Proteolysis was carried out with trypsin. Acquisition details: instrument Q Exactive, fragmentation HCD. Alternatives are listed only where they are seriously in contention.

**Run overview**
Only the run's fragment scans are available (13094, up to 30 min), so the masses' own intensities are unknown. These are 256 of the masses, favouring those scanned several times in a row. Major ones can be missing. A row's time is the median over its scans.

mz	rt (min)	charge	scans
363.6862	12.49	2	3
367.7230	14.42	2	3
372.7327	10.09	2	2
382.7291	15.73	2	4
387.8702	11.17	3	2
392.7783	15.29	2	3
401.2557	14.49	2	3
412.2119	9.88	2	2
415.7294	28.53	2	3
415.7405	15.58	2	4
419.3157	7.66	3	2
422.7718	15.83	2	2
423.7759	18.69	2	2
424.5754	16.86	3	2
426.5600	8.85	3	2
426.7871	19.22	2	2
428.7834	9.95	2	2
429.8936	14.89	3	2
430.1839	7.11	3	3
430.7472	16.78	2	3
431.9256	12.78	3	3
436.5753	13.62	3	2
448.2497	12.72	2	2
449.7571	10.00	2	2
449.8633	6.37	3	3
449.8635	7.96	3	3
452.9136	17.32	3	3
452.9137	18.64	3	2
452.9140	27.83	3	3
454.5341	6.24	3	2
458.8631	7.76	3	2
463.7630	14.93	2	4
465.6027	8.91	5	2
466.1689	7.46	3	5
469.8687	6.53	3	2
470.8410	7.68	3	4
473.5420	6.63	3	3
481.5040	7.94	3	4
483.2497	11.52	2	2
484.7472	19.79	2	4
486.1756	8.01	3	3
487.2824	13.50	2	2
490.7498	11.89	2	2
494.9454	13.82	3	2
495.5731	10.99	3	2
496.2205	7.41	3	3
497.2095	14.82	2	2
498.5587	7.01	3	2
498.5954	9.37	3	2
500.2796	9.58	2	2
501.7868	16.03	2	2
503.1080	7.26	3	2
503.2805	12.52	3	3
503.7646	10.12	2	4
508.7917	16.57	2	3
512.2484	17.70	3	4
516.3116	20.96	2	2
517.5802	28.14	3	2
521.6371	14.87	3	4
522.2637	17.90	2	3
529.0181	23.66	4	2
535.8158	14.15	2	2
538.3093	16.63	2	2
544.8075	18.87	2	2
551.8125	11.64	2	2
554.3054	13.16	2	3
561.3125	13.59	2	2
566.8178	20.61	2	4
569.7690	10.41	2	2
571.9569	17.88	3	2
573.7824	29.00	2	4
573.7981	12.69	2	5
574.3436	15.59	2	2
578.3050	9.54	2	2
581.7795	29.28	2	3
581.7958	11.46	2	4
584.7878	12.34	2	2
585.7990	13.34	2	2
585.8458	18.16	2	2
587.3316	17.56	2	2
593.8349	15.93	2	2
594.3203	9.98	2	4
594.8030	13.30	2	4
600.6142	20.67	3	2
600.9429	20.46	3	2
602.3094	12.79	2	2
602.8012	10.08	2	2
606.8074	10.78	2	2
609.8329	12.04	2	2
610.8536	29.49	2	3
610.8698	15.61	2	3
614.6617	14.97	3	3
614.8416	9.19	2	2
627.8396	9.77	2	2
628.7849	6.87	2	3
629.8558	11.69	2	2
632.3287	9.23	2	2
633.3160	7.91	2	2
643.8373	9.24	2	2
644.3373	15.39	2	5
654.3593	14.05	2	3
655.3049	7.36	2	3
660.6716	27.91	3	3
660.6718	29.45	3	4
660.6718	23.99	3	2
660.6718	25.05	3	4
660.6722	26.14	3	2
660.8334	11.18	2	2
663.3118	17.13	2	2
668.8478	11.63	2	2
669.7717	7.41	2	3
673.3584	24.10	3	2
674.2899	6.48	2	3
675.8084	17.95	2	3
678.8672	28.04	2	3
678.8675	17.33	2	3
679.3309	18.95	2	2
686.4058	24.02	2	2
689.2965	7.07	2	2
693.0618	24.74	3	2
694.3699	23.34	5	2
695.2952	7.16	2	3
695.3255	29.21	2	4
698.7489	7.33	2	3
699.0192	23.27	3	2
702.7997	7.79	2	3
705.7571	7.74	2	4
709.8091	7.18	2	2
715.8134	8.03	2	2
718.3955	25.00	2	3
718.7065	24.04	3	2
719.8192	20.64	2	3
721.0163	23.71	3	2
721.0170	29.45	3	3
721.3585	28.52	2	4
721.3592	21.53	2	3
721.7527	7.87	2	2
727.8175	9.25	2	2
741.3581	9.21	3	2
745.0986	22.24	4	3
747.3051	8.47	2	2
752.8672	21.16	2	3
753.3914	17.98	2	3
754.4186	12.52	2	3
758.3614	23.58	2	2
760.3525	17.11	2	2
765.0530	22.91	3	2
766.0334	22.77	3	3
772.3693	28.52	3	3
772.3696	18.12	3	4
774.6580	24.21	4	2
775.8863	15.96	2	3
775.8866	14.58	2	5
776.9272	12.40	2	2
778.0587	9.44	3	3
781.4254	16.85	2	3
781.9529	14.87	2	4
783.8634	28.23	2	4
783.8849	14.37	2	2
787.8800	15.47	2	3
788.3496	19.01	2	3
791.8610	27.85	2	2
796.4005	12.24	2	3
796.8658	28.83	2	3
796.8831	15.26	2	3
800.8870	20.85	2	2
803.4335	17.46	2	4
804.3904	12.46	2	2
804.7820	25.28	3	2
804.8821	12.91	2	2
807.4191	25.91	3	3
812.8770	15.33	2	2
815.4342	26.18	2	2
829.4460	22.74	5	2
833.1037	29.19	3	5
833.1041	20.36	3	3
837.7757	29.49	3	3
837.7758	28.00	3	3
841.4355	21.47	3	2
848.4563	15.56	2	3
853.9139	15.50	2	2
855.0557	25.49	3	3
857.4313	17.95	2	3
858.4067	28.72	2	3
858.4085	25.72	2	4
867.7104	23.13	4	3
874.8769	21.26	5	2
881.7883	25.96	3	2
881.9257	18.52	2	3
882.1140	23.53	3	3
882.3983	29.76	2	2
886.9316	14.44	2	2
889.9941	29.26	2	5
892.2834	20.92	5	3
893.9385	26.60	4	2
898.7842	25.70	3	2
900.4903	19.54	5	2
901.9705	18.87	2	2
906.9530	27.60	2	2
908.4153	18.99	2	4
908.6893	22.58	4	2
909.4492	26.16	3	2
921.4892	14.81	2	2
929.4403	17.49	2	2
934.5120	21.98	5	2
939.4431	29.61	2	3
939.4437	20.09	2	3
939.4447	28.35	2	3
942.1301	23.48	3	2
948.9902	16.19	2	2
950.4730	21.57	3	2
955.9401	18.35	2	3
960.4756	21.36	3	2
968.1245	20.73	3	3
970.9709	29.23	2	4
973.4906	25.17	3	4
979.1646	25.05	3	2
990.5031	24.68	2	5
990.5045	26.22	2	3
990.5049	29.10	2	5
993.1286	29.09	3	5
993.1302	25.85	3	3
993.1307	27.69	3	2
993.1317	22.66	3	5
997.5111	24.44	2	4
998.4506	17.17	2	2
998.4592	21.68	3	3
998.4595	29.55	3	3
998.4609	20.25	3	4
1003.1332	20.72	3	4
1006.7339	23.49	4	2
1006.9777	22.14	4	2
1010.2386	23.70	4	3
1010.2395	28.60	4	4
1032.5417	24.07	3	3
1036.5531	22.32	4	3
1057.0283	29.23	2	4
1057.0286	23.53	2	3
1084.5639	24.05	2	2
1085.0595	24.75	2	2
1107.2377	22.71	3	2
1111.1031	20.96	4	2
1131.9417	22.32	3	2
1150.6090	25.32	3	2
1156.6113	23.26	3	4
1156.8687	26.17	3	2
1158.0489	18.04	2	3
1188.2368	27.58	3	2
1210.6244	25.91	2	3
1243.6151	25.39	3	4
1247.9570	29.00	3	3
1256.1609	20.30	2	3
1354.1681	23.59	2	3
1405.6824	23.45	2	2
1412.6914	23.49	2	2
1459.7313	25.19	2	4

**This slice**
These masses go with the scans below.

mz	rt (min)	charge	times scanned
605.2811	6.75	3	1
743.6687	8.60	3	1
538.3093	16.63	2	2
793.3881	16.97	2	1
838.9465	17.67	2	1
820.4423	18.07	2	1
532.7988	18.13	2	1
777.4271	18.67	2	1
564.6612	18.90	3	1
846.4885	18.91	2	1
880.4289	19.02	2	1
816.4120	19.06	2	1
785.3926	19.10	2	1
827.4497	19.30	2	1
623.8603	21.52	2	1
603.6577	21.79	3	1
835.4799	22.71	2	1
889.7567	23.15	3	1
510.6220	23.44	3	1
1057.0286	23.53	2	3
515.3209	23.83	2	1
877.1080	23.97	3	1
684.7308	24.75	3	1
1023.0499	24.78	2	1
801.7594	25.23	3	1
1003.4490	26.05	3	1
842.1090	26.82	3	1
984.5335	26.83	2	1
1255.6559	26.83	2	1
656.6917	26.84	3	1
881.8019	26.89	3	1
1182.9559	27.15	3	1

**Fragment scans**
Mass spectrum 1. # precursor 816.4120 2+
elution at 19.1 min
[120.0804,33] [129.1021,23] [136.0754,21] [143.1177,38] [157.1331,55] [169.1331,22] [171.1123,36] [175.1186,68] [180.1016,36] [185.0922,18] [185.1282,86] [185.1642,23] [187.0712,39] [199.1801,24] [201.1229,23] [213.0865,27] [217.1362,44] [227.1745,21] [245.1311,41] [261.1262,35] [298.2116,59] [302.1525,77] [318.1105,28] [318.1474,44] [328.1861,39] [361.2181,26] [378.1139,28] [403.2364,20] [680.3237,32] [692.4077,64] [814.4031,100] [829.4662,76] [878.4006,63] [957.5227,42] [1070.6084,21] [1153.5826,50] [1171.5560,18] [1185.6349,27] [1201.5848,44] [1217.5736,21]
Fragment annotation:
  175.1186 y1
  261.1262 b2
  318.1474 b3
  1201.5848 y10
Ranking:
#1 IM[+15.9949]GIPEEEQMGLLR	25%
#2 IMGIPEEEQM[+15.9949]GLLR	20%
The peaks do not settle the modification site.

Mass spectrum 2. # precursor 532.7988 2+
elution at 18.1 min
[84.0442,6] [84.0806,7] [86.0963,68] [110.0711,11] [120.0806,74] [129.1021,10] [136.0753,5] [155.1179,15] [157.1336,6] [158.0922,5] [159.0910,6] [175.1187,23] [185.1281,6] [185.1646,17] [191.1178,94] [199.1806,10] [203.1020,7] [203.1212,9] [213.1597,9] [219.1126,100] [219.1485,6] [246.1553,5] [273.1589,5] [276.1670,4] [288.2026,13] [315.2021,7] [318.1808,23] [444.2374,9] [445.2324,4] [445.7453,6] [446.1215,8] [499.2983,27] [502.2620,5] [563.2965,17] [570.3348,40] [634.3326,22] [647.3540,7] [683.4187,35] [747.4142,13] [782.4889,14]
Fragment annotation:
  86.0963 imm L/I
  120.0806 imm F
  157.1336 int. LA-CO
  158.0922 y1-NH3
  175.1187 y1
  185.1281 int. LA
  185.1646 int. VL-CO
  191.1178 a2
  213.1597 int. VL
  219.1126 b2
  246.1553 y2
  318.1808 b3
  499.2983 y5-CH4SO
  563.2965 y5
  570.3348 y6-CH4SO
  634.3326 y6
  683.4187 y7-CH4SO
  747.4142 y7
  782.4889 y8-CH4SO
Ranking:
#1 AFVLAGM[+15.9949]LAR	98%

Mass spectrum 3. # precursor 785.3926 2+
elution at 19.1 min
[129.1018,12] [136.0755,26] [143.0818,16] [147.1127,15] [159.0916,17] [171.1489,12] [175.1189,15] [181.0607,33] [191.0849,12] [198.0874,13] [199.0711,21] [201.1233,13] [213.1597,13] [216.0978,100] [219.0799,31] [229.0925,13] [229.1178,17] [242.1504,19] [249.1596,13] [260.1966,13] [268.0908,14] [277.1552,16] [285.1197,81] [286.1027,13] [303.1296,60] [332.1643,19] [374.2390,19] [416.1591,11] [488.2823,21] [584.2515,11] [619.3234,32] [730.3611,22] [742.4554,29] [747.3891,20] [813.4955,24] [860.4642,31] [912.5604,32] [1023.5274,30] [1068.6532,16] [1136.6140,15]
Fragment annotation:
  129.1018 y1-H2O
  136.0755 imm Y
  147.1127 y1
  191.0849 int. SM-CO
  198.0874 b2-H2O
  199.0711 b2-NH3
  216.0978 b2
  219.0799 int. SM
  229.0925 int. NN
  242.1504 int. LQ
  249.1596 int. LY-CO
  260.1966 y2
  277.1552 int. LY
  285.1197 b3-H2O
  286.1027 b3-NH3
  303.1296 b3
  332.1643 int. SML
  374.2390 y3
  416.1591 b4-H2O
  488.2823 y4
  619.3234 y5
  730.3611 y6-NH3
  860.4642 y7
  1023.5274 y8
  1136.6140 y9
Ranking:
#1 SQSMLYLQMNNLK	99%

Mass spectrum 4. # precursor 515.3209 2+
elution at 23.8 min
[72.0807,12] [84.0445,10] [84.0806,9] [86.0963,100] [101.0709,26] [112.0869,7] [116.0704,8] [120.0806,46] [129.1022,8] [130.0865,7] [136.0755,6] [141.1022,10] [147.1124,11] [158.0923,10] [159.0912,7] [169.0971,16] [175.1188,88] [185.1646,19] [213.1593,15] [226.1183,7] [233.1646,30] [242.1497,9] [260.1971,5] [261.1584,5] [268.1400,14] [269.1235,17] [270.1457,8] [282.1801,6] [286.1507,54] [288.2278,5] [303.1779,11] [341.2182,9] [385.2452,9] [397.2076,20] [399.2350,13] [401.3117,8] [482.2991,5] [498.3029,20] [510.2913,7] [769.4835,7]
Fragment annotation:
  84.0806 imm K-NH3
  86.0963 imm L/I
  120.0806 imm F
  129.1022 y1-H2O
  130.0865 y1-NH3
  147.1124 y1
  233.1646 a2
  260.1971 y2
  261.1584 b2
  282.1801 int. PAL
  385.2452 y7++
  397.2076 int. PALD
  510.2913 int. PALDI
  769.4835 y7
Ranking:
#1 IFPALDILK	90%

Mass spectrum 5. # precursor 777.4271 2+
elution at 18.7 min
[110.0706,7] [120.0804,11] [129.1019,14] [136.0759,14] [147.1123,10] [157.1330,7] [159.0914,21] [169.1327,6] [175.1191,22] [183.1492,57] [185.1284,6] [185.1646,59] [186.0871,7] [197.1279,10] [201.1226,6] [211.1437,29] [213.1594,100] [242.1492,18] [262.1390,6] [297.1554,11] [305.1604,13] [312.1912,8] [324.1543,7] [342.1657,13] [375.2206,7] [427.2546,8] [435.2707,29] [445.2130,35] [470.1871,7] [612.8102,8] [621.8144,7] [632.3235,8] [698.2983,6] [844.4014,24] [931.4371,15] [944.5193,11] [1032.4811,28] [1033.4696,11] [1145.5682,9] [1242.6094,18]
Fragment annotation:
  129.1019 y1-H2O
  147.1123 y1
  169.1327 int. VP-CO
  183.1492 int. PL-CO
  185.1646 a2
  197.1279 int. VP
  211.1437 int. PL
  213.1594 b2
  242.1492 int. QL
  262.1390 y2
  312.1912 int. PLT
  375.2206 y3
  470.1871 int. PDEQ
  612.8102 y11-H2O++
  621.8144 y11++
  632.3235 y5
  698.2983 int. PDEQLD
  844.4014 y7
  931.4371 y8
  1032.4811 y9
  1145.5682 y10
  1242.6094 y11
Ranking:
#1 VLVPLTSPDEQLDK	99%

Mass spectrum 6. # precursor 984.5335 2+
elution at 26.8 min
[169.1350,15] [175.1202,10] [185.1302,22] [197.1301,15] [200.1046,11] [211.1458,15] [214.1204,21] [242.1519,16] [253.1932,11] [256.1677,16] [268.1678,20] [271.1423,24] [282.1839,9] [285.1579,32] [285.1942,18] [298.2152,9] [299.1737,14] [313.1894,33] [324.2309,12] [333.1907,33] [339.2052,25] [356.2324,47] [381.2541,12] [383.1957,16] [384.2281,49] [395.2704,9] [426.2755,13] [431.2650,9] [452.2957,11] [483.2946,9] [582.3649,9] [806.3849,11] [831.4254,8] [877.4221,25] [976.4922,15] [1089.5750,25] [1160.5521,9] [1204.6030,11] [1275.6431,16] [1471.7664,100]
Fragment annotation:
  214.1204 b2
  285.1579 b3
  582.3649 b6
  1160.5521 y12
Ranking:
#1 VNALIAILAAEGEDVAEAAK	60%

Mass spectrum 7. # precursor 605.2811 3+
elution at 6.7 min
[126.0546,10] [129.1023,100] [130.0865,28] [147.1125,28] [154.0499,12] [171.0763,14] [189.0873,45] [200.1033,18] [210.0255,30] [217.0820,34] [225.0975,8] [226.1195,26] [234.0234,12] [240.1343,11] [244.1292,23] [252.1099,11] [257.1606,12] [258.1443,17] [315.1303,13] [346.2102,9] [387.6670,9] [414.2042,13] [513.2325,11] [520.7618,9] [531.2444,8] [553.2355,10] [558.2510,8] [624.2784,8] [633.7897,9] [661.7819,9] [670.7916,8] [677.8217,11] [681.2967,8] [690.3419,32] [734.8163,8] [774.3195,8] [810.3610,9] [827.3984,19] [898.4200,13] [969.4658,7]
Fragment annotation:
  129.1023 y1-H2O
  130.0865 y1-NH3
  147.1125 y1
  189.0873 a2
  200.1033 int. AQ
  217.0820 b2
  225.0975 int. HS
  244.1292 int. DK
  257.1606 y2-H2O
  258.1443 y2-NH3
  315.1303 int. AQD
  346.2102 y3
  387.6670 b7++
  414.2042 y7++
  513.2325 b5-H2O
  520.7618 y10++
  531.2444 b5
  633.7897 y12-NH3++
  661.7819 b13-H2O++
  670.7916 b13++
  677.8217 y13++
  690.3419 y6
  734.8163 b14++
  774.3195 b7
  810.3610 y7-NH3
  827.3984 y7
  969.4658 y9
Ranking:
#1 SEDKAQDAAAHSEQAQK	99%

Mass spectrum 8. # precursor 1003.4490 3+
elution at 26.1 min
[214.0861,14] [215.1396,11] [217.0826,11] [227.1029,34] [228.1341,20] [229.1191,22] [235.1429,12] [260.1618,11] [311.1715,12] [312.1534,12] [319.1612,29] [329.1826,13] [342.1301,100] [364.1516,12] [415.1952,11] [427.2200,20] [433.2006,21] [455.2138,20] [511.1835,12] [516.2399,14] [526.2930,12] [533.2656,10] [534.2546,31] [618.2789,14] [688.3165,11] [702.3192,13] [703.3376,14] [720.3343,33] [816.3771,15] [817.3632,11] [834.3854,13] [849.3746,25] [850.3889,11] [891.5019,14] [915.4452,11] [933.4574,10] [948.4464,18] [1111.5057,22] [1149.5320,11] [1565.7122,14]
Fragment annotation:
  215.1396 int. TL
  217.0826 int. TD
  227.1029 int. PE
  228.1341 b2
  229.1191 int. DI
  311.1715 b3-H2O
  312.1534 b3-NH3
  319.1612 y3
  329.1826 b3
  342.1301 int. PED
  364.1516 int. TDF
  415.1952 y4-H2O
  433.2006 y4
  455.2138 int. PEDI
  511.1835 int. TDFM[+15.9949]
  516.2399 y5-H2O
  526.2930 b5-NH3
  534.2546 y5
  618.2789 int. PEDIY
  702.3192 y6-H2O
  703.3376 b6
  720.3343 y6
  816.3771 b7-H2O
  817.3632 b7-NH3
  834.3854 b7
  849.3746 y7
  915.4452 b8-H2O
  933.4574 b8
  948.4464 y8
  1111.5057 y9
  1149.5320 b10
  1565.7122 y13
Ranking:
#1 QVTLTC[+57.0215]MVTDFM[+15.9949]PEDIYVEWTNN[+0.9840]GK	90%

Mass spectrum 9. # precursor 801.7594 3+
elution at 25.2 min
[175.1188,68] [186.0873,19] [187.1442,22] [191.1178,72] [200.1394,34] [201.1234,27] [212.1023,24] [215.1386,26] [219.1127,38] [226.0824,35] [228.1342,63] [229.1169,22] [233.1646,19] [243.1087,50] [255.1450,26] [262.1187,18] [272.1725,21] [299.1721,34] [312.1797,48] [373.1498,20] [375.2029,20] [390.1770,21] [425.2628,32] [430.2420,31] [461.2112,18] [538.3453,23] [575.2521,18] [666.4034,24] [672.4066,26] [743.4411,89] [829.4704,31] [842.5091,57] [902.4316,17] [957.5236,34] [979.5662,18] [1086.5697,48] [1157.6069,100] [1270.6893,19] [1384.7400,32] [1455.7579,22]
Fragment annotation:
  175.1188 y1
  186.0873 int. AN
  191.1178 a2
  200.1394 int. LN-CO
  219.1127 b2
  228.1342 int. LN
  243.1087 int. NQ
  262.1187 int. FN
  299.1721 int. NLA
  312.1797 y2
  375.2029 int. FLN
  390.1770 int. FNQ
  425.2628 y3
  461.2112 b4
  538.3453 y4
  666.4034 y5
  829.4704 y6
  957.5236 y7
  1086.5697 y8
  1157.6069 y9
  1270.6893 y10
  1384.7400 y11
  1455.7579 y12
Ranking:
#1 AFNQFLNLANIAEQYQLIHR	99%

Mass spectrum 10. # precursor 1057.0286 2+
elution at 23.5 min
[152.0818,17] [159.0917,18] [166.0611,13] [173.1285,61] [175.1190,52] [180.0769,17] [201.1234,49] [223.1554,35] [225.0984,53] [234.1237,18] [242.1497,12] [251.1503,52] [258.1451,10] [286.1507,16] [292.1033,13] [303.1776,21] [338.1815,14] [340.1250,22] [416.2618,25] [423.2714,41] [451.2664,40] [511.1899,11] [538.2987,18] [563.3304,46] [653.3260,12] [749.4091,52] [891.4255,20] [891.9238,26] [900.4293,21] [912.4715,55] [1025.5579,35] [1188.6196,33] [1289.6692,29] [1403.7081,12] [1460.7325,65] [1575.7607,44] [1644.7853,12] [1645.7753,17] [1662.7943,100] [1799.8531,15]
Fragment annotation:
  159.0917 imm W
  173.1285 a2
  175.1190 y1
  201.1234 b2
  223.1554 int. LH-CO
  225.0984 int. HS
  242.1497 int. LQ
  251.1503 int. LH
  286.1507 y2-NH3
  303.1776 y2
  338.1815 int. LHS
  416.2618 y3
  423.2714 a4
  451.2664 b4
  538.2987 b5
  563.3304 y4
  749.4091 y5
  891.4255 y14-NH3++
  891.9238 y14-NH3++ 13C
  912.4715 y6
  1025.5579 y7
  1188.6196 y8
  1289.6692 y9
  1403.7081 y10
  1460.7325 y11
  1644.7853 y13-NH3
  1645.7753 y13-NH3 13C
Ranking:
#1 SLLHSNGNTYLYWFLQR at M+1	90%

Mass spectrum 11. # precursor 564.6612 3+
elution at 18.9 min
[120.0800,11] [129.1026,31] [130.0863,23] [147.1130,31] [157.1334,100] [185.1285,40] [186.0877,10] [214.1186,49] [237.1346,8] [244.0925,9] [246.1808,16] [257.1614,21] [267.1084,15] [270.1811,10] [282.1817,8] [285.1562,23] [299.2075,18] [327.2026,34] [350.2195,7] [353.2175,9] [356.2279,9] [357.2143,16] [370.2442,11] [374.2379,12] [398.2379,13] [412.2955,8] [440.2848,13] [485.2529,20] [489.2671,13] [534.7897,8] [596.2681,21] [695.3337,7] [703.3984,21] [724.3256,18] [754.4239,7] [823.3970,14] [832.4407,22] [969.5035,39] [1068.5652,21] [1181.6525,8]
Fragment annotation:
  129.1026 y1-H2O
  130.0863 y1-NH3
  147.1130 y1
  157.1334 a2
  185.1285 b2
  186.0877 int. AGG
  214.1186 int. GGV
  237.1346 int. VH
  244.0925 int. DQ
  246.1808 y2
  267.1084 int. HE
  270.1811 int. GVL
  285.1562 int. AGGV
  327.2026 int. GGVL
  350.2195 int. LVH
  356.2279 y3-H2O
  357.2143 y3-NH3
  370.2442 a5
  374.2379 y3
  398.2379 b5
  485.2529 y8++
  489.2671 y4
  534.7897 y9++
  703.3984 y6
  754.4239 y14++
  832.4407 y7
  969.5035 y8
  1068.5652 y9
  1181.6525 y10
Ranking:
#1 LAGGVLLVHETLDQVK	99%

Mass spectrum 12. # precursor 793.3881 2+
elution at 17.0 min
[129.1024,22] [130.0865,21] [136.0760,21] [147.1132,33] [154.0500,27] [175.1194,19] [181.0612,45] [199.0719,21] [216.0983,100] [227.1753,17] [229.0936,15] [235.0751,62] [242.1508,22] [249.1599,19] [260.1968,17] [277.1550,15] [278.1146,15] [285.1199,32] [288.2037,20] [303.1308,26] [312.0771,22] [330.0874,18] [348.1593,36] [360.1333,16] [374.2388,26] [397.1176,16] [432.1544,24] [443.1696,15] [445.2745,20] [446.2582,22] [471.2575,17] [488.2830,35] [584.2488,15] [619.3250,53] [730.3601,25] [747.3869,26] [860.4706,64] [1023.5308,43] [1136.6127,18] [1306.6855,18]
Compared with scan 3, the neutral mass is about 15.99 Da heavier. Shared peaks include scan 3's y1, y2, y3, y4, y5, y7, y8 and y9.
Fragment annotation:
  129.1024 y1-H2O
  130.0865 y1-NH3
  136.0760 imm Y
  147.1132 y1
  199.0719 b2-NH3
  216.0983 b2
  229.0936 int. NN
  235.0751 int. SM[+15.9949]
  242.1508 int. LQ
  249.1599 int. LY-CO
  260.1968 y2
  277.1550 int. LY
  285.1199 b3-H2O
  303.1308 b3
  348.1593 int. SM[+15.9949]L
  360.1333 int. MNN
  374.2388 y3
  432.1544 b4-H2O
  471.2575 y4-NH3
  488.2830 y4
  619.3250 y5
  730.3601 y6-NH3
  747.3869 y6
  860.4706 y7
  1023.5308 y8
  1136.6127 y9
  1306.6855 y11-CH4SO
Ranking:
#1 SQSM[+15.9949]LYLQMNNLK	99%

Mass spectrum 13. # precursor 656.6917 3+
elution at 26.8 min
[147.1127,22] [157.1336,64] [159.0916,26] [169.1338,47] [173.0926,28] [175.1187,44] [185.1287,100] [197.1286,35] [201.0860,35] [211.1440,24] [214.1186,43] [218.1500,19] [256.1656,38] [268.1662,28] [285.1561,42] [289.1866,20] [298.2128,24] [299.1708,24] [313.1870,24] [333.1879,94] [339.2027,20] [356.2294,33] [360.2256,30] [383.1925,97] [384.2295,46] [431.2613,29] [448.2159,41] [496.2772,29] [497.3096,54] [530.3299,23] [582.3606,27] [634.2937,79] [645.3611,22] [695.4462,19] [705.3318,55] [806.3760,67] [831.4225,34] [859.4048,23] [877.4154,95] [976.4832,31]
Fragment annotation:
  147.1127 y1
  214.1186 b2
  218.1500 y2
  285.1561 b3
  289.1866 y3
  582.3606 b6
  695.4462 b7
Ranking:
#1 VNALIAILAAEGEDVAEAAK	90%

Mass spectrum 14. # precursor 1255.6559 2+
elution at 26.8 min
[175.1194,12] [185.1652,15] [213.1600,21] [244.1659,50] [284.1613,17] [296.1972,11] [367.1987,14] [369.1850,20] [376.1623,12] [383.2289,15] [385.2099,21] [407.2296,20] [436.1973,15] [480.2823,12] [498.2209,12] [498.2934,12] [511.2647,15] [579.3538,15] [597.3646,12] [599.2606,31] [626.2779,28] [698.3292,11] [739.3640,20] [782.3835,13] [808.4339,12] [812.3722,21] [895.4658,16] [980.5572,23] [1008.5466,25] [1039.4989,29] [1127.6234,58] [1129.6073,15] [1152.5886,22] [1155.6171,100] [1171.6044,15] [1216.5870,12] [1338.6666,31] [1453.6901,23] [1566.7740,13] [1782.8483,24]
Fragment annotation:
  175.1194 y1
  185.1652 a2
  213.1600 b2
  383.2289 b4-H2O
  436.1973 y3
  597.3646 b6-H2O
  599.2606 y4
  698.3292 y5
  812.3722 y6
  1039.4989 y8
  1152.5886 y9
  1338.6666 y10
  1453.6901 y11
  1566.7740 y12
  1782.8483 y14
Ranking:
#1 VISTLTISEIDWLNLNVYTC[+57.0215]R	98%

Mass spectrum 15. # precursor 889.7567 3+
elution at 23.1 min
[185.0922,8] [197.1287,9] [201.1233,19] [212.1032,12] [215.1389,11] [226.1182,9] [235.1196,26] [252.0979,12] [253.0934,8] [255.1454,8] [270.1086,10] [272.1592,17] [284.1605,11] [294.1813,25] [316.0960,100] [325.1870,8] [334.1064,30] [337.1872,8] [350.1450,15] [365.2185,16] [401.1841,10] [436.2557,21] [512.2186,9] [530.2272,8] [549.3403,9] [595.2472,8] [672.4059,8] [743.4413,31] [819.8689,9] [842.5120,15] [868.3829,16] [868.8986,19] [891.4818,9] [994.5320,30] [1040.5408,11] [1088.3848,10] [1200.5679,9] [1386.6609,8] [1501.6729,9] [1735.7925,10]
Fragment annotation:
  197.1287 int. LT-H2O
  201.1233 int. TV
  215.1389 int. LT
  235.1196 int. PH
  253.0934 int. HD
  270.1086 b3-CH4SO
  272.1592 int. TVA
  294.1813 y2
  316.0960 b3-H2O
  334.1064 b3
  350.1450 int. PHD
  365.2185 y3
  436.2557 y4
  530.2272 b5-H2O
  549.3403 y5
  819.8689 y14++
  1040.5408 y10
  1200.5679 y11
  1386.6609 y12
  1501.6729 y13
  1735.7925 y15
Ranking:
#1 EGM[+15.9949]LTTVALPHDWC[+57.0215]GYGDVIAAFK	90%

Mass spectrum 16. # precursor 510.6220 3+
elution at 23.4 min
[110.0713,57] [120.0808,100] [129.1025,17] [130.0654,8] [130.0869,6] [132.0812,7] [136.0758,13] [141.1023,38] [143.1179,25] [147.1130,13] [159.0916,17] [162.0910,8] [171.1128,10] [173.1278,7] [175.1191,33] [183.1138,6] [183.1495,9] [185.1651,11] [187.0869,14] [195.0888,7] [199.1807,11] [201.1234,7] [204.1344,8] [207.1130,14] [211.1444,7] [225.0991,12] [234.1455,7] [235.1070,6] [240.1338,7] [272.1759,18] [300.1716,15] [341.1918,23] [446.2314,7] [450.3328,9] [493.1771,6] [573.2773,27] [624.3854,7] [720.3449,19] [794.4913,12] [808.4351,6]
Fragment annotation:
  110.0713 imm H
  120.0808 imm F
  129.1025 y1-H2O
  130.0869 y1-NH3
  147.1130 y1
  204.1344 y2
  207.1130 a2
  235.1070 b2
  341.1918 y3
  624.3854 y6
  794.4913 y8
Ranking:
#1 FSMGTVLGLIAVHGK	90%

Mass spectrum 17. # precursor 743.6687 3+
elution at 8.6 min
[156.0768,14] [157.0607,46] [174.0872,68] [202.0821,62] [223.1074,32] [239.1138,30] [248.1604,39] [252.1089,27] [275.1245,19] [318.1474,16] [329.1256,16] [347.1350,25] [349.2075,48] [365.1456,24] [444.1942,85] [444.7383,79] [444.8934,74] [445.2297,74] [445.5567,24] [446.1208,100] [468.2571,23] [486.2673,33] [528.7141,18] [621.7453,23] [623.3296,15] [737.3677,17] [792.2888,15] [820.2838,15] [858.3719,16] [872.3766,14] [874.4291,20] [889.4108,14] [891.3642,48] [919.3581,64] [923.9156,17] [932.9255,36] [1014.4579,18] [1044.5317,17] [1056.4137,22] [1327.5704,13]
Fragment annotation: no assignments
Ranking: unassigned

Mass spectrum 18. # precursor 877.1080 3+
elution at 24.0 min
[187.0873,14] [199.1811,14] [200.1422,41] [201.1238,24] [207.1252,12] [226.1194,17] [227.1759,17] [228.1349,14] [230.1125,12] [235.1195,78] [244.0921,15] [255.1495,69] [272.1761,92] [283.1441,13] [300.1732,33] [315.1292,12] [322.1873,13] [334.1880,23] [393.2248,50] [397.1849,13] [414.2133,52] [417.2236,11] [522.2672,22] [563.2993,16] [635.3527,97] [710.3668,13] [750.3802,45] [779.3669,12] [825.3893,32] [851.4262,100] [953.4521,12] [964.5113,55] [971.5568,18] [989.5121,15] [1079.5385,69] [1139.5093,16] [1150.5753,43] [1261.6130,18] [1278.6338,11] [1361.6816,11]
Fragment annotation:
  201.1238 int. VT
  207.1252 int. PH-CO
  228.1349 int. LN
  230.1125 int. TQ
  235.1195 int. PH
  244.0921 int. DQ
  272.1761 a2
  300.1732 b2
  315.1292 int. DQA
  322.1873 y2
  334.1880 int. PHV
  393.2248 y3
  397.1849 b3-NH3
  414.2133 b3
  522.2672 y4
  635.3527 y5
  710.3668 int. PHVTQF
  750.3802 y6
  851.4262 y7
  964.5113 y8
  1079.5385 y9
  1150.5753 y10
  1261.6130 y11-NH3
  1278.6338 y11
Ranking:
#1 WLNIPHVTQFDQADITDLEAFR	99%

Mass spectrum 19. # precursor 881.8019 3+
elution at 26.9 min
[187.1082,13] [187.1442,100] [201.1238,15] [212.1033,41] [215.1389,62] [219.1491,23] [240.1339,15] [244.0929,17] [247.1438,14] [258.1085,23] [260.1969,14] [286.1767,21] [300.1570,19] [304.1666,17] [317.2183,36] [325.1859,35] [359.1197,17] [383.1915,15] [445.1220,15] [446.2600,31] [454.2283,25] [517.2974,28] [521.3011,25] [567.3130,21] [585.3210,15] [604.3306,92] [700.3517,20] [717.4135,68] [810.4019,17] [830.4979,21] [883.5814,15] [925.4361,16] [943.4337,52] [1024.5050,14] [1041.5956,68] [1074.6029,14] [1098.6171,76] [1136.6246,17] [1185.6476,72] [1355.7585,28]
Fragment annotation:
  187.1442 a2
  201.1238 int. LS
  212.1033 int. PN
  215.1389 b2
  219.1491 int. VF-CO
  244.0929 int. N[+0.9840]GA
  247.1438 int. VF
  258.1085 int. ADA
  260.1969 y2
  286.1767 b3
  300.1570 int. LAD
  304.1666 int. FVG
  317.2183 y3
  325.1859 int. PNL
  359.1197 int. N[+0.9840]GAD
  383.1915 b4-H2O
  446.2600 y4
  454.2283 b5-H2O
  517.2974 y5
  521.3011 y10++
  567.3130 b6-H2O
  585.3210 b6
  604.3306 y6
  700.3517 b7
  717.4135 y7
  810.4019 b9-H2O
  830.4979 y8
  943.4337 b10
  1041.5956 y10
  1098.6171 y11
  1185.6476 y12
  1355.7585 y14
Ranking:
#1 TLADALN[+0.9840]GADVFVGLSGPNLLSAEGLK	98%

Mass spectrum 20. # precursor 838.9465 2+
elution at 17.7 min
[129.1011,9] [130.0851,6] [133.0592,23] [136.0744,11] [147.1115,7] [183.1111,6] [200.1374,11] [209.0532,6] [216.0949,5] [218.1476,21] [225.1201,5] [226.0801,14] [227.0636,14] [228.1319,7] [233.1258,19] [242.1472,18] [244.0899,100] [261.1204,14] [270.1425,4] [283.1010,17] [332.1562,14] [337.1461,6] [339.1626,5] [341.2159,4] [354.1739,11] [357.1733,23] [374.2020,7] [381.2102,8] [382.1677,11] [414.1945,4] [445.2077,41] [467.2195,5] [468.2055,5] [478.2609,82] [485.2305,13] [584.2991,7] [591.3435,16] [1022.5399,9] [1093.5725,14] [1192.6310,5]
Fragment annotation:
  129.1011 y1-H2O
  130.0851 y1-NH3
  136.0744 imm Y
  147.1115 y1
  200.1374 y2-H2O
  216.0949 a2
  218.1476 y2
  226.0801 b2-H2O
  227.0636 b2-NH3
  228.1319 int. QV
  233.1258 int. PY-CO
  242.1472 int. QI
  244.0899 b2
  261.1204 int. PY
  332.1562 int. PYA
  339.1626 b3-H2O
  341.2159 int. IQV
  357.1733 b3
  374.2020 int. LPY
  381.2102 y3
  467.2195 b4-H2O
  468.2055 b4-NH3
  478.2609 y4
  485.2305 b4
  584.2991 b5
  591.3435 y5
  1022.5399 y10
  1093.5725 y11
Ranking:
#1 DQIQVAGSSTVLPYAK	99%

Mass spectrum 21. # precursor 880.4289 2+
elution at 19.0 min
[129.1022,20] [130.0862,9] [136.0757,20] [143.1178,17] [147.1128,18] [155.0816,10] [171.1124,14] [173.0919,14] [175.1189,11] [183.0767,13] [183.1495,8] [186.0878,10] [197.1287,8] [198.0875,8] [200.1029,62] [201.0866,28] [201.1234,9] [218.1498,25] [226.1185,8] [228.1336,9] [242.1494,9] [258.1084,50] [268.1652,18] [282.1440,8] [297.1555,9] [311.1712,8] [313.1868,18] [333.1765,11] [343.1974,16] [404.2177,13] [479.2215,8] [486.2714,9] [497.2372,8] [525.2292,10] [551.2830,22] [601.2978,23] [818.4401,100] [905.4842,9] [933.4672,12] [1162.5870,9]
Fragment annotation:
  129.1022 y1-H2O
  130.0862 y1-NH3
  143.1178 int. GL-CO
  147.1128 y1
  155.0816 int. PG
  171.1124 int. GL
  173.0919 a2
  183.0767 b2-H2O
  186.0878 int. NA
  201.0866 b2
  201.1234 y2-NH3
  218.1498 y2
  228.1336 int. GLG
  258.1084 b3
  268.1652 int. PGL
  333.1765 y3
  404.2177 y4
  486.2714 int. PGLFA
  525.2292 b6-NH3
  551.2830 y5
  601.2978 int. PGLFAD
  818.4401 y8
  933.4672 y9
Ranking:
#1 AEGLGNADVDPGLFADAK	99%

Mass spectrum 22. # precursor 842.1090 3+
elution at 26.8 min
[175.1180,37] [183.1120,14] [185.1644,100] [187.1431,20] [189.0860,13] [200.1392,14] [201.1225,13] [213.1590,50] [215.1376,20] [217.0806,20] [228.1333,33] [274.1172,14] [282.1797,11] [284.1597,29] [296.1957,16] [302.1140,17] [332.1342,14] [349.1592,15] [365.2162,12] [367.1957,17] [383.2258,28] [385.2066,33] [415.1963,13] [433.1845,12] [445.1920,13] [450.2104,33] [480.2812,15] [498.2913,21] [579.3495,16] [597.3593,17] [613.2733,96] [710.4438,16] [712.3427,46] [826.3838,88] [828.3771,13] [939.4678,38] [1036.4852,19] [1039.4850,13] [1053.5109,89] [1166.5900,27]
Relative to scan 14, this peptide measures about 14.01 Da heavier. Recurring here: scan 14's b2 and y1. Moved by the same mass: scan 14's y3 to 450.2104, y4 to 613.2733, y5 to 712.3427, y6 to 826.3838, y8 to 1053.5109.
Fragment annotation:
  175.1180 y1
  183.1120 int. IS-H2O
  185.1644 a2
  187.1431 int. TL-CO
  189.0860 int. ST
  200.1392 int. LN-CO
  201.1225 int. IS
  213.1590 b2
  215.1376 int. TL
  217.0806 int. SE
  228.1333 int. LN
  274.1172 int. DW-CO
  282.1797 b3-H2O
  302.1140 int. DW
  332.1342 y2-NH3
  383.2258 b4-H2O
  415.1963 int. IDW
  433.1845 y3-NH3
  445.1920 int. SEID
  450.2104 y3
  597.3593 b6-H2O
  613.2733 y4
  710.4438 b7-H2O
  712.3427 y5
  826.3838 y6
  939.4678 y7
  1036.4852 y8-NH3
  1053.5109 y8
  1166.5900 y9
Ranking:
#1 VISTLTISEIDWLNLNVYTC[+71.0371]R	75%

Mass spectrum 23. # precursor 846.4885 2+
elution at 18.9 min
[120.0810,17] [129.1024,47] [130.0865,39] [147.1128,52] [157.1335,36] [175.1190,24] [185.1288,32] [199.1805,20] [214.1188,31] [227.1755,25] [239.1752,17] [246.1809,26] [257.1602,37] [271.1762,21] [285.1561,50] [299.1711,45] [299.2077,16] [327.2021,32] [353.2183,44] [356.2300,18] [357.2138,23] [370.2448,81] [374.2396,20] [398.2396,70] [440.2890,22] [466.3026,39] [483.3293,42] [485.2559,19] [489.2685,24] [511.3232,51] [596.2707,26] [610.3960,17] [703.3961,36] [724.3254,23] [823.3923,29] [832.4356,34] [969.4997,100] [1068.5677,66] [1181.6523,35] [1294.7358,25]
Same neutral mass as scan 11, at another charge and at about the same time. Shared peaks include scan 11's y3, y4, y6, y7, y8, y8++, y9 and y10.
Fragment annotation:
  129.1024 y1-H2O
  130.0865 y1-NH3
  147.1128 y1
  157.1335 a2
  185.1288 b2
  199.1805 int. LL-CO
  214.1188 int. GGV
  227.1755 int. LL
  246.1809 y2
  271.1762 a4
  285.1561 int. AGGV
  299.1711 b4
  327.2021 int. GGVL
  356.2300 y3-H2O
  357.2138 y3-NH3
  370.2448 a5
  374.2396 y3
  398.2396 b5
  483.3293 a6
  485.2559 y8++
  489.2685 y4
  511.3232 b6
  703.3961 y6
  832.4356 y7
  969.4997 y8
  1068.5677 y9
  1181.6523 y10
  1294.7358 y11
Ranking:
#1 LAGGVLLVHETLDQVK	99%

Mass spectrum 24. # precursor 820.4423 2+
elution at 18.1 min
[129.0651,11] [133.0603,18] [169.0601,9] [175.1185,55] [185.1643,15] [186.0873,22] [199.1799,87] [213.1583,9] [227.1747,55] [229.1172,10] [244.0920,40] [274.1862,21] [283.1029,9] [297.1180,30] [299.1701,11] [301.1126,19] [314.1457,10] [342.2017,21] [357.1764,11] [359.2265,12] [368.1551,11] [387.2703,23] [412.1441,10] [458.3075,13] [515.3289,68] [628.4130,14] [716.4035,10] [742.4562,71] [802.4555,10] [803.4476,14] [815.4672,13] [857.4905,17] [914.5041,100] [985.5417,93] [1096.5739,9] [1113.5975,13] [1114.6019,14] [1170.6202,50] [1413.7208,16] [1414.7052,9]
Fragment annotation:
  129.0651 int. AG
  175.1185 y1
  185.1643 int. LV-CO
  186.0873 int. QG
  199.1799 a2
  213.1583 int. LV
  227.1747 b2
  229.1172 int. LD
  244.0920 int. DQ
  274.1862 y2
  301.1126 int. DQG
  314.1457 int. QGQ
  342.2017 b3
  357.1764 int. LDQ
  387.2703 y3
  458.3075 y4
  515.3289 y5
  628.4130 y6
  742.4562 y7
  857.4905 y8
  914.5041 y9
  985.5417 y10
  1096.5739 y11-NH3
  1113.5975 y11
  1114.6019 y11 13C
  1170.6202 y12
Ranking:
#1 LLDQGQAGDNIGALVR	99%

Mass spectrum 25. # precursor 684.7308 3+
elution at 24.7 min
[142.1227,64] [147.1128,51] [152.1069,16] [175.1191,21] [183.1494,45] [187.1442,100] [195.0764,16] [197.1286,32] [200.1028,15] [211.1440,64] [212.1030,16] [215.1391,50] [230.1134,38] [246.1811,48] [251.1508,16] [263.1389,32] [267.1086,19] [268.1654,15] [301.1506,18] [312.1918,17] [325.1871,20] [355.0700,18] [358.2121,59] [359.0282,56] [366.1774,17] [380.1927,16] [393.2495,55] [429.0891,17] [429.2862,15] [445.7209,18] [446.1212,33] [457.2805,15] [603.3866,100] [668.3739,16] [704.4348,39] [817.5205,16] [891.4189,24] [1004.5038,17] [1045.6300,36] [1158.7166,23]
Fragment annotation:
  147.1128 y1
  183.1494 int. PL-CO
  187.1442 a2
  197.1286 y3++
  200.1028 int. QA
  211.1440 int. PL
  212.1030 int. TQ-H2O
  215.1391 b2
  230.1134 int. TQ
  246.1811 y2
  251.1508 int. HL
  267.1086 int. EH
  301.1506 int. TQA
  312.1918 int. LTP
  325.1871 b3-H2O
  358.2121 int. PLF
  366.1774 int. HLD
  380.1927 int. LEH
  393.2495 y3
  457.2805 int. PLFV
  603.3866 y5
  704.4348 y6
  817.5205 y7
  1045.6300 y9
  1158.7166 y10
Ranking:
#1 ITQATLEHLDLLTPLFVK	99%

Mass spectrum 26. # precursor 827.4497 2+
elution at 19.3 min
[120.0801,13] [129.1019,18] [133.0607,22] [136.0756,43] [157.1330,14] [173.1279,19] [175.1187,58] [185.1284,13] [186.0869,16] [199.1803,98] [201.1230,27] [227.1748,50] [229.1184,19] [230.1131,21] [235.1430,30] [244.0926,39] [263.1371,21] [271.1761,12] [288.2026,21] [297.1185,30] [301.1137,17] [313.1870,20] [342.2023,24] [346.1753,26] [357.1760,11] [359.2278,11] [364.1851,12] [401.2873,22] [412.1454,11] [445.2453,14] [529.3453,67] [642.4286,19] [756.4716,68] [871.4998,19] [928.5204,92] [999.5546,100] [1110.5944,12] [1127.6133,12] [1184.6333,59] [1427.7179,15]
Fragment annotation:
  157.1330 int. AL-CO
  185.1284 int. AL
  186.0869 int. QG
  199.1803 a2
  201.1230 int. LD-CO
  227.1748 b2
  229.1184 int. LD
  244.0926 int. DQ
  271.1761 y2-NH3
  288.2026 y2
  301.1137 int. DQG
  342.2023 b3
  357.1760 int. LDQ
  401.2873 y3
  529.3453 y5
  642.4286 y6
  756.4716 y7
  871.4998 y8
  928.5204 y9
  999.5546 y10
  1110.5944 y11-NH3
  1127.6133 y11
  1184.6333 y12
  1427.7179 y14
Ranking:
#1 LLDQGQAGDNIGALVR[+14.0157]	30%

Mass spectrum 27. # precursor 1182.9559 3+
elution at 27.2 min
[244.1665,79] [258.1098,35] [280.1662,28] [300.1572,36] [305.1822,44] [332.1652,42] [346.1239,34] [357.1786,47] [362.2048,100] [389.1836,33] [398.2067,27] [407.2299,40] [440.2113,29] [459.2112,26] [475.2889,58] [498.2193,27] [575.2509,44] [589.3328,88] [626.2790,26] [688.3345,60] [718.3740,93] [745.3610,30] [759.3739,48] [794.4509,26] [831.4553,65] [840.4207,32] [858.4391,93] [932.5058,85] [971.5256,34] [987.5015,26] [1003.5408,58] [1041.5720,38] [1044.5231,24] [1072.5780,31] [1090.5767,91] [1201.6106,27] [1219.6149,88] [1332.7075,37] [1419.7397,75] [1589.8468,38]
Fragment annotation:
  300.1572 int. DIA
  305.1822 y3
  332.1652 b3
  346.1239 int. SEE
  357.1786 int. LQD
  362.2048 y4
  389.1836 int. M[+15.9949]LQ
  407.2299 y8-H2O++
  459.2112 int. ISEE
  475.2889 y5
  575.2509 b5
  589.3328 y6
  688.3345 b6
  718.3740 y7
  759.3739 b7
  831.4553 y8
  858.4391 b8
  932.5058 y9
  971.5256 b9
  1003.5408 y10
  1072.5780 b10
  1090.5767 y11
  1201.6106 y12-H2O
  1219.6149 y12
  1332.7075 y13
  1419.7397 y14
  1589.8468 y16
Ranking:
#1 AM[+15.9949]LQDIAVLTGGTVISEEIGLSLESATLENLGSAK	99%

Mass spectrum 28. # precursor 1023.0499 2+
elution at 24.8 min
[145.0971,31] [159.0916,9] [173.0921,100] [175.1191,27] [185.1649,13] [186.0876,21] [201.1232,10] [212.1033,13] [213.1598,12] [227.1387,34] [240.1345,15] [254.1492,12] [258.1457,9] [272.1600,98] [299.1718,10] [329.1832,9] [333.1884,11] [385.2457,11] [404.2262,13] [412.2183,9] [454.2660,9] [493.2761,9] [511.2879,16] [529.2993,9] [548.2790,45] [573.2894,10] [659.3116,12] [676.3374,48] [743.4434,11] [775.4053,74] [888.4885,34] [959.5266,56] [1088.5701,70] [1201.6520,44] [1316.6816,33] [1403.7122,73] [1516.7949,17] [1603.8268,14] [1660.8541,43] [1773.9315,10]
Fragment annotation:
  145.0971 a2
  173.0921 b2
  175.1191 y1
  185.1649 int. VI-CO
  186.0876 int. QG
  201.1232 int. SL
  213.1598 int. VI
  240.1345 int. IGS-H2O
  254.1492 b3-H2O
  258.1457 int. IGS
  272.1600 b3
  333.1884 y3
  385.2457 b4
  404.2262 y4
  511.2879 b6-H2O
  529.2993 b6
  548.2790 y6
  659.3116 y7-NH3
  676.3374 y7
  775.4053 y8
  888.4885 y9
  959.5266 y10
  1088.5701 y11
  1201.6520 y12
  1316.6816 y13
  1403.7122 y14
  1516.7949 y15
  1603.8268 y16
  1660.8541 y17
  1773.9315 y18
Ranking:
#1 TAVIGSLSDIEAIVQGSAGTR	99%

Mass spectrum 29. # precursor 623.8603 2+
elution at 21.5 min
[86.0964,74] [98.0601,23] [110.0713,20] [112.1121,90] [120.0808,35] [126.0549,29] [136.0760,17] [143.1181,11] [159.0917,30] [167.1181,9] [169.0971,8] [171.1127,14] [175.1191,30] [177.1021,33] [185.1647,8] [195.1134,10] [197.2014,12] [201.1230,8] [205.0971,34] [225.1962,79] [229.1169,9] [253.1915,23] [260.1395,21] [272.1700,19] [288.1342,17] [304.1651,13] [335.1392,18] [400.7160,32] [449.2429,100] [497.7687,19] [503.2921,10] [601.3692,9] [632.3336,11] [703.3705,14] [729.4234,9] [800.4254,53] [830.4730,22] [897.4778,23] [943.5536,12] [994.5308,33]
Fragment annotation:
  86.0964 imm L/I
  120.0808 imm F
  175.1191 y1
  177.1021 a2
  205.0971 b2
  304.1651 b3
  601.3692 y5
  729.4234 y6
  830.4730 y7
  943.5536 y8
Ranking:
#1 GFVLTQLELAR	99%

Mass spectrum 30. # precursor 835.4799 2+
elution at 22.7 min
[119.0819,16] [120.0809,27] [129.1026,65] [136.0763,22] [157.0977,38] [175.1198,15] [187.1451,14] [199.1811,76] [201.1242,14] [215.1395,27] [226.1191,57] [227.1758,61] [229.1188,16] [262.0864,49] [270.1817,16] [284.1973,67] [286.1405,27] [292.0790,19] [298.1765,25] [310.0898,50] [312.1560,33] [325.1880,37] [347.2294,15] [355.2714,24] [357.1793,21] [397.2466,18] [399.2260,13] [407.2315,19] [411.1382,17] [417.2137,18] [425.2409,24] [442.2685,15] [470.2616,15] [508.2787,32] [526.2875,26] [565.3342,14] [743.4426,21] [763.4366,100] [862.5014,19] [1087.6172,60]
Fragment annotation:
  120.0809 imm F
  129.1026 y1-H2O
  199.1811 a2
  227.1758 b2
  270.1817 int. LGV
  284.1973 b3
  286.1405 int. GVE
  298.1765 int. VPT
  325.1880 int. PQV
  347.2294 y3
  357.1793 int. GVEA
  399.2260 int. LGVE
  417.2137 int. PTFA
  565.3342 y5
  763.4366 y7
  862.5014 y8
  1087.6172 y10
Ranking:
#1 LLGVEAPQVPTFASLK	90%

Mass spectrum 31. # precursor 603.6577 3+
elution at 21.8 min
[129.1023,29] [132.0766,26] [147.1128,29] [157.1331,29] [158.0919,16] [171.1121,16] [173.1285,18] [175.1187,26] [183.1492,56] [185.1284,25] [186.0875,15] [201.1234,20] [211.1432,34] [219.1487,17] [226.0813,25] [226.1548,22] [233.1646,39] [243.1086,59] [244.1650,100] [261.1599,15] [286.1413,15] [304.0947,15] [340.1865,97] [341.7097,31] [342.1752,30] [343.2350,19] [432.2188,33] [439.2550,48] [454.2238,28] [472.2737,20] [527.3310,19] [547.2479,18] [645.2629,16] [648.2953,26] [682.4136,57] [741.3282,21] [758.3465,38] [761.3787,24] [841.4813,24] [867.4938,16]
Fragment annotation:
  129.1023 y1-H2O
  147.1128 y1
  226.0813 b2-NH3
  226.1548 y2-H2O
  243.1086 b2
  244.1650 y2
  286.1413 int. DGL
  304.0947 int. MDG
  340.1865 int. PIE
  341.7097 y6++
  342.1752 b3
  343.2350 y3
  439.2550 int. PIEV
  472.2737 y4
  645.2629 b6
  682.4136 y6
  741.3282 b7-NH3
  758.3465 b7
  867.4938 y8
Ranking:
#1 NQVMDGLLAANPIEVPK	99%

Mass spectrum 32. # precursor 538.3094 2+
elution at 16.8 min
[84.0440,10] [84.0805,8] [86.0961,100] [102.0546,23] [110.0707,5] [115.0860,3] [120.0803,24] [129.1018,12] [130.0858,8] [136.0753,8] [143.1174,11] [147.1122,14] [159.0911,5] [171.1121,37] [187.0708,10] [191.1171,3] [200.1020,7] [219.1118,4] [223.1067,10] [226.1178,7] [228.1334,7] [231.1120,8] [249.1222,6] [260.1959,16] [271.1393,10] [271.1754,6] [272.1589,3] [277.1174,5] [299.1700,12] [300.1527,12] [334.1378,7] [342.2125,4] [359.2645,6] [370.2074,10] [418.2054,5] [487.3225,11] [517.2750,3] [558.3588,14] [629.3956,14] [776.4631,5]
Fragment annotation:
  84.0440 imm E-H2O
  84.0805 imm K-NH3
  86.0961 imm L/I
  102.0546 imm E
  120.0803 imm F
  129.1018 y1-H2O
  130.0858 y1-NH3
  143.1174 a2
  147.1122 y1
  171.1121 b2
  187.0708 int. GE
  191.1171 int. FA-CO
  200.1020 int. AAG
  219.1118 int. FA
  228.1334 int. GAV
  249.1222 int. EF-CO
  260.1959 y2
  271.1393 int. AAGA
  272.1589 a3
  277.1174 int. EF
  299.1700 int. AGAV
  300.1527 b3
  334.1378 int. GEF
  359.2645 y3
  487.3225 y5
  558.3588 y6
  629.3956 y7
  776.4631 y8
Ranking:
#1 LGEFAAGAVIK	99%

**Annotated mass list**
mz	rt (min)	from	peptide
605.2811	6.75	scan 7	SEDKAQDAAAHSEQAQK
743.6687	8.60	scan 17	unknown
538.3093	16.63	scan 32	LGEFAAGAVIK
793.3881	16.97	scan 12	SQSM[+15.9949]LYLQMNNLK
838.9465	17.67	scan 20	DQIQVAGSSTVLPYAK
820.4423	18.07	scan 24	LLDQGQAGDNIGALVR
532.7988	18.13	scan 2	AFVLAGM[+15.9949]LAR
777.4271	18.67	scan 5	VLVPLTSPDEQLDK
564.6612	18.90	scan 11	LAGGVLLVHETLDQVK
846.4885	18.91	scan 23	LAGGVLLVHETLDQVK
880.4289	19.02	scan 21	AEGLGNADVDPGLFADAK
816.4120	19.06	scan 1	IM[+15.9949]GIPEEEQMGLLR (only a guess)
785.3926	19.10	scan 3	SQSMLYLQMNNLK
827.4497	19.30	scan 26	LLDQGQAGDNIGALVR[+14.0157] (only a guess)
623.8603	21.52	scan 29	GFVLTQLELAR
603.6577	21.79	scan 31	NQVMDGLLAANPIEVPK
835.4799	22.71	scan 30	LLGVEAPQVPTFASLK
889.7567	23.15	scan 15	EGM[+15.9949]LTTVALPHDWC[+57.0215]GYGDVIAAFK
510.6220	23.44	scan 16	FSMGTVLGLIAVHGK
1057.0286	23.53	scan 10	SLLHSNGNTYLYWFLQR at M+1
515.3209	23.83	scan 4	IFPALDILK
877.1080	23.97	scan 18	WLNIPHVTQFDQADITDLEAFR
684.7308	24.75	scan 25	ITQATLEHLDLLTPLFVK
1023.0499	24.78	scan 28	TAVIGSLSDIEAIVQGSAGTR
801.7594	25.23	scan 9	AFNQFLNLANIAEQYQLIHR
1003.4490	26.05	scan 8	QVTLTC[+57.0215]MVTDFM[+15.9949]PEDIYVEWTNN[+0.9840]GK
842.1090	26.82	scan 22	VISTLTISEIDWLNLNVYTC[+71.0371]R (uncertain)
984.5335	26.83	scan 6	VNALIAILAAEGEDVAEAAK (uncertain)
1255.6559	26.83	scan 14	VISTLTISEIDWLNLNVYTC[+57.0215]R
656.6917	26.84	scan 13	VNALIAILAAEGEDVAEAAK
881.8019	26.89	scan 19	TLADALN[+0.9840]GADVFVGLSGPNLLSAEGLK
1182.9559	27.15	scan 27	AM[+15.9949]LQDIAVLTGGTVISEEIGLSLESATLENLGSAK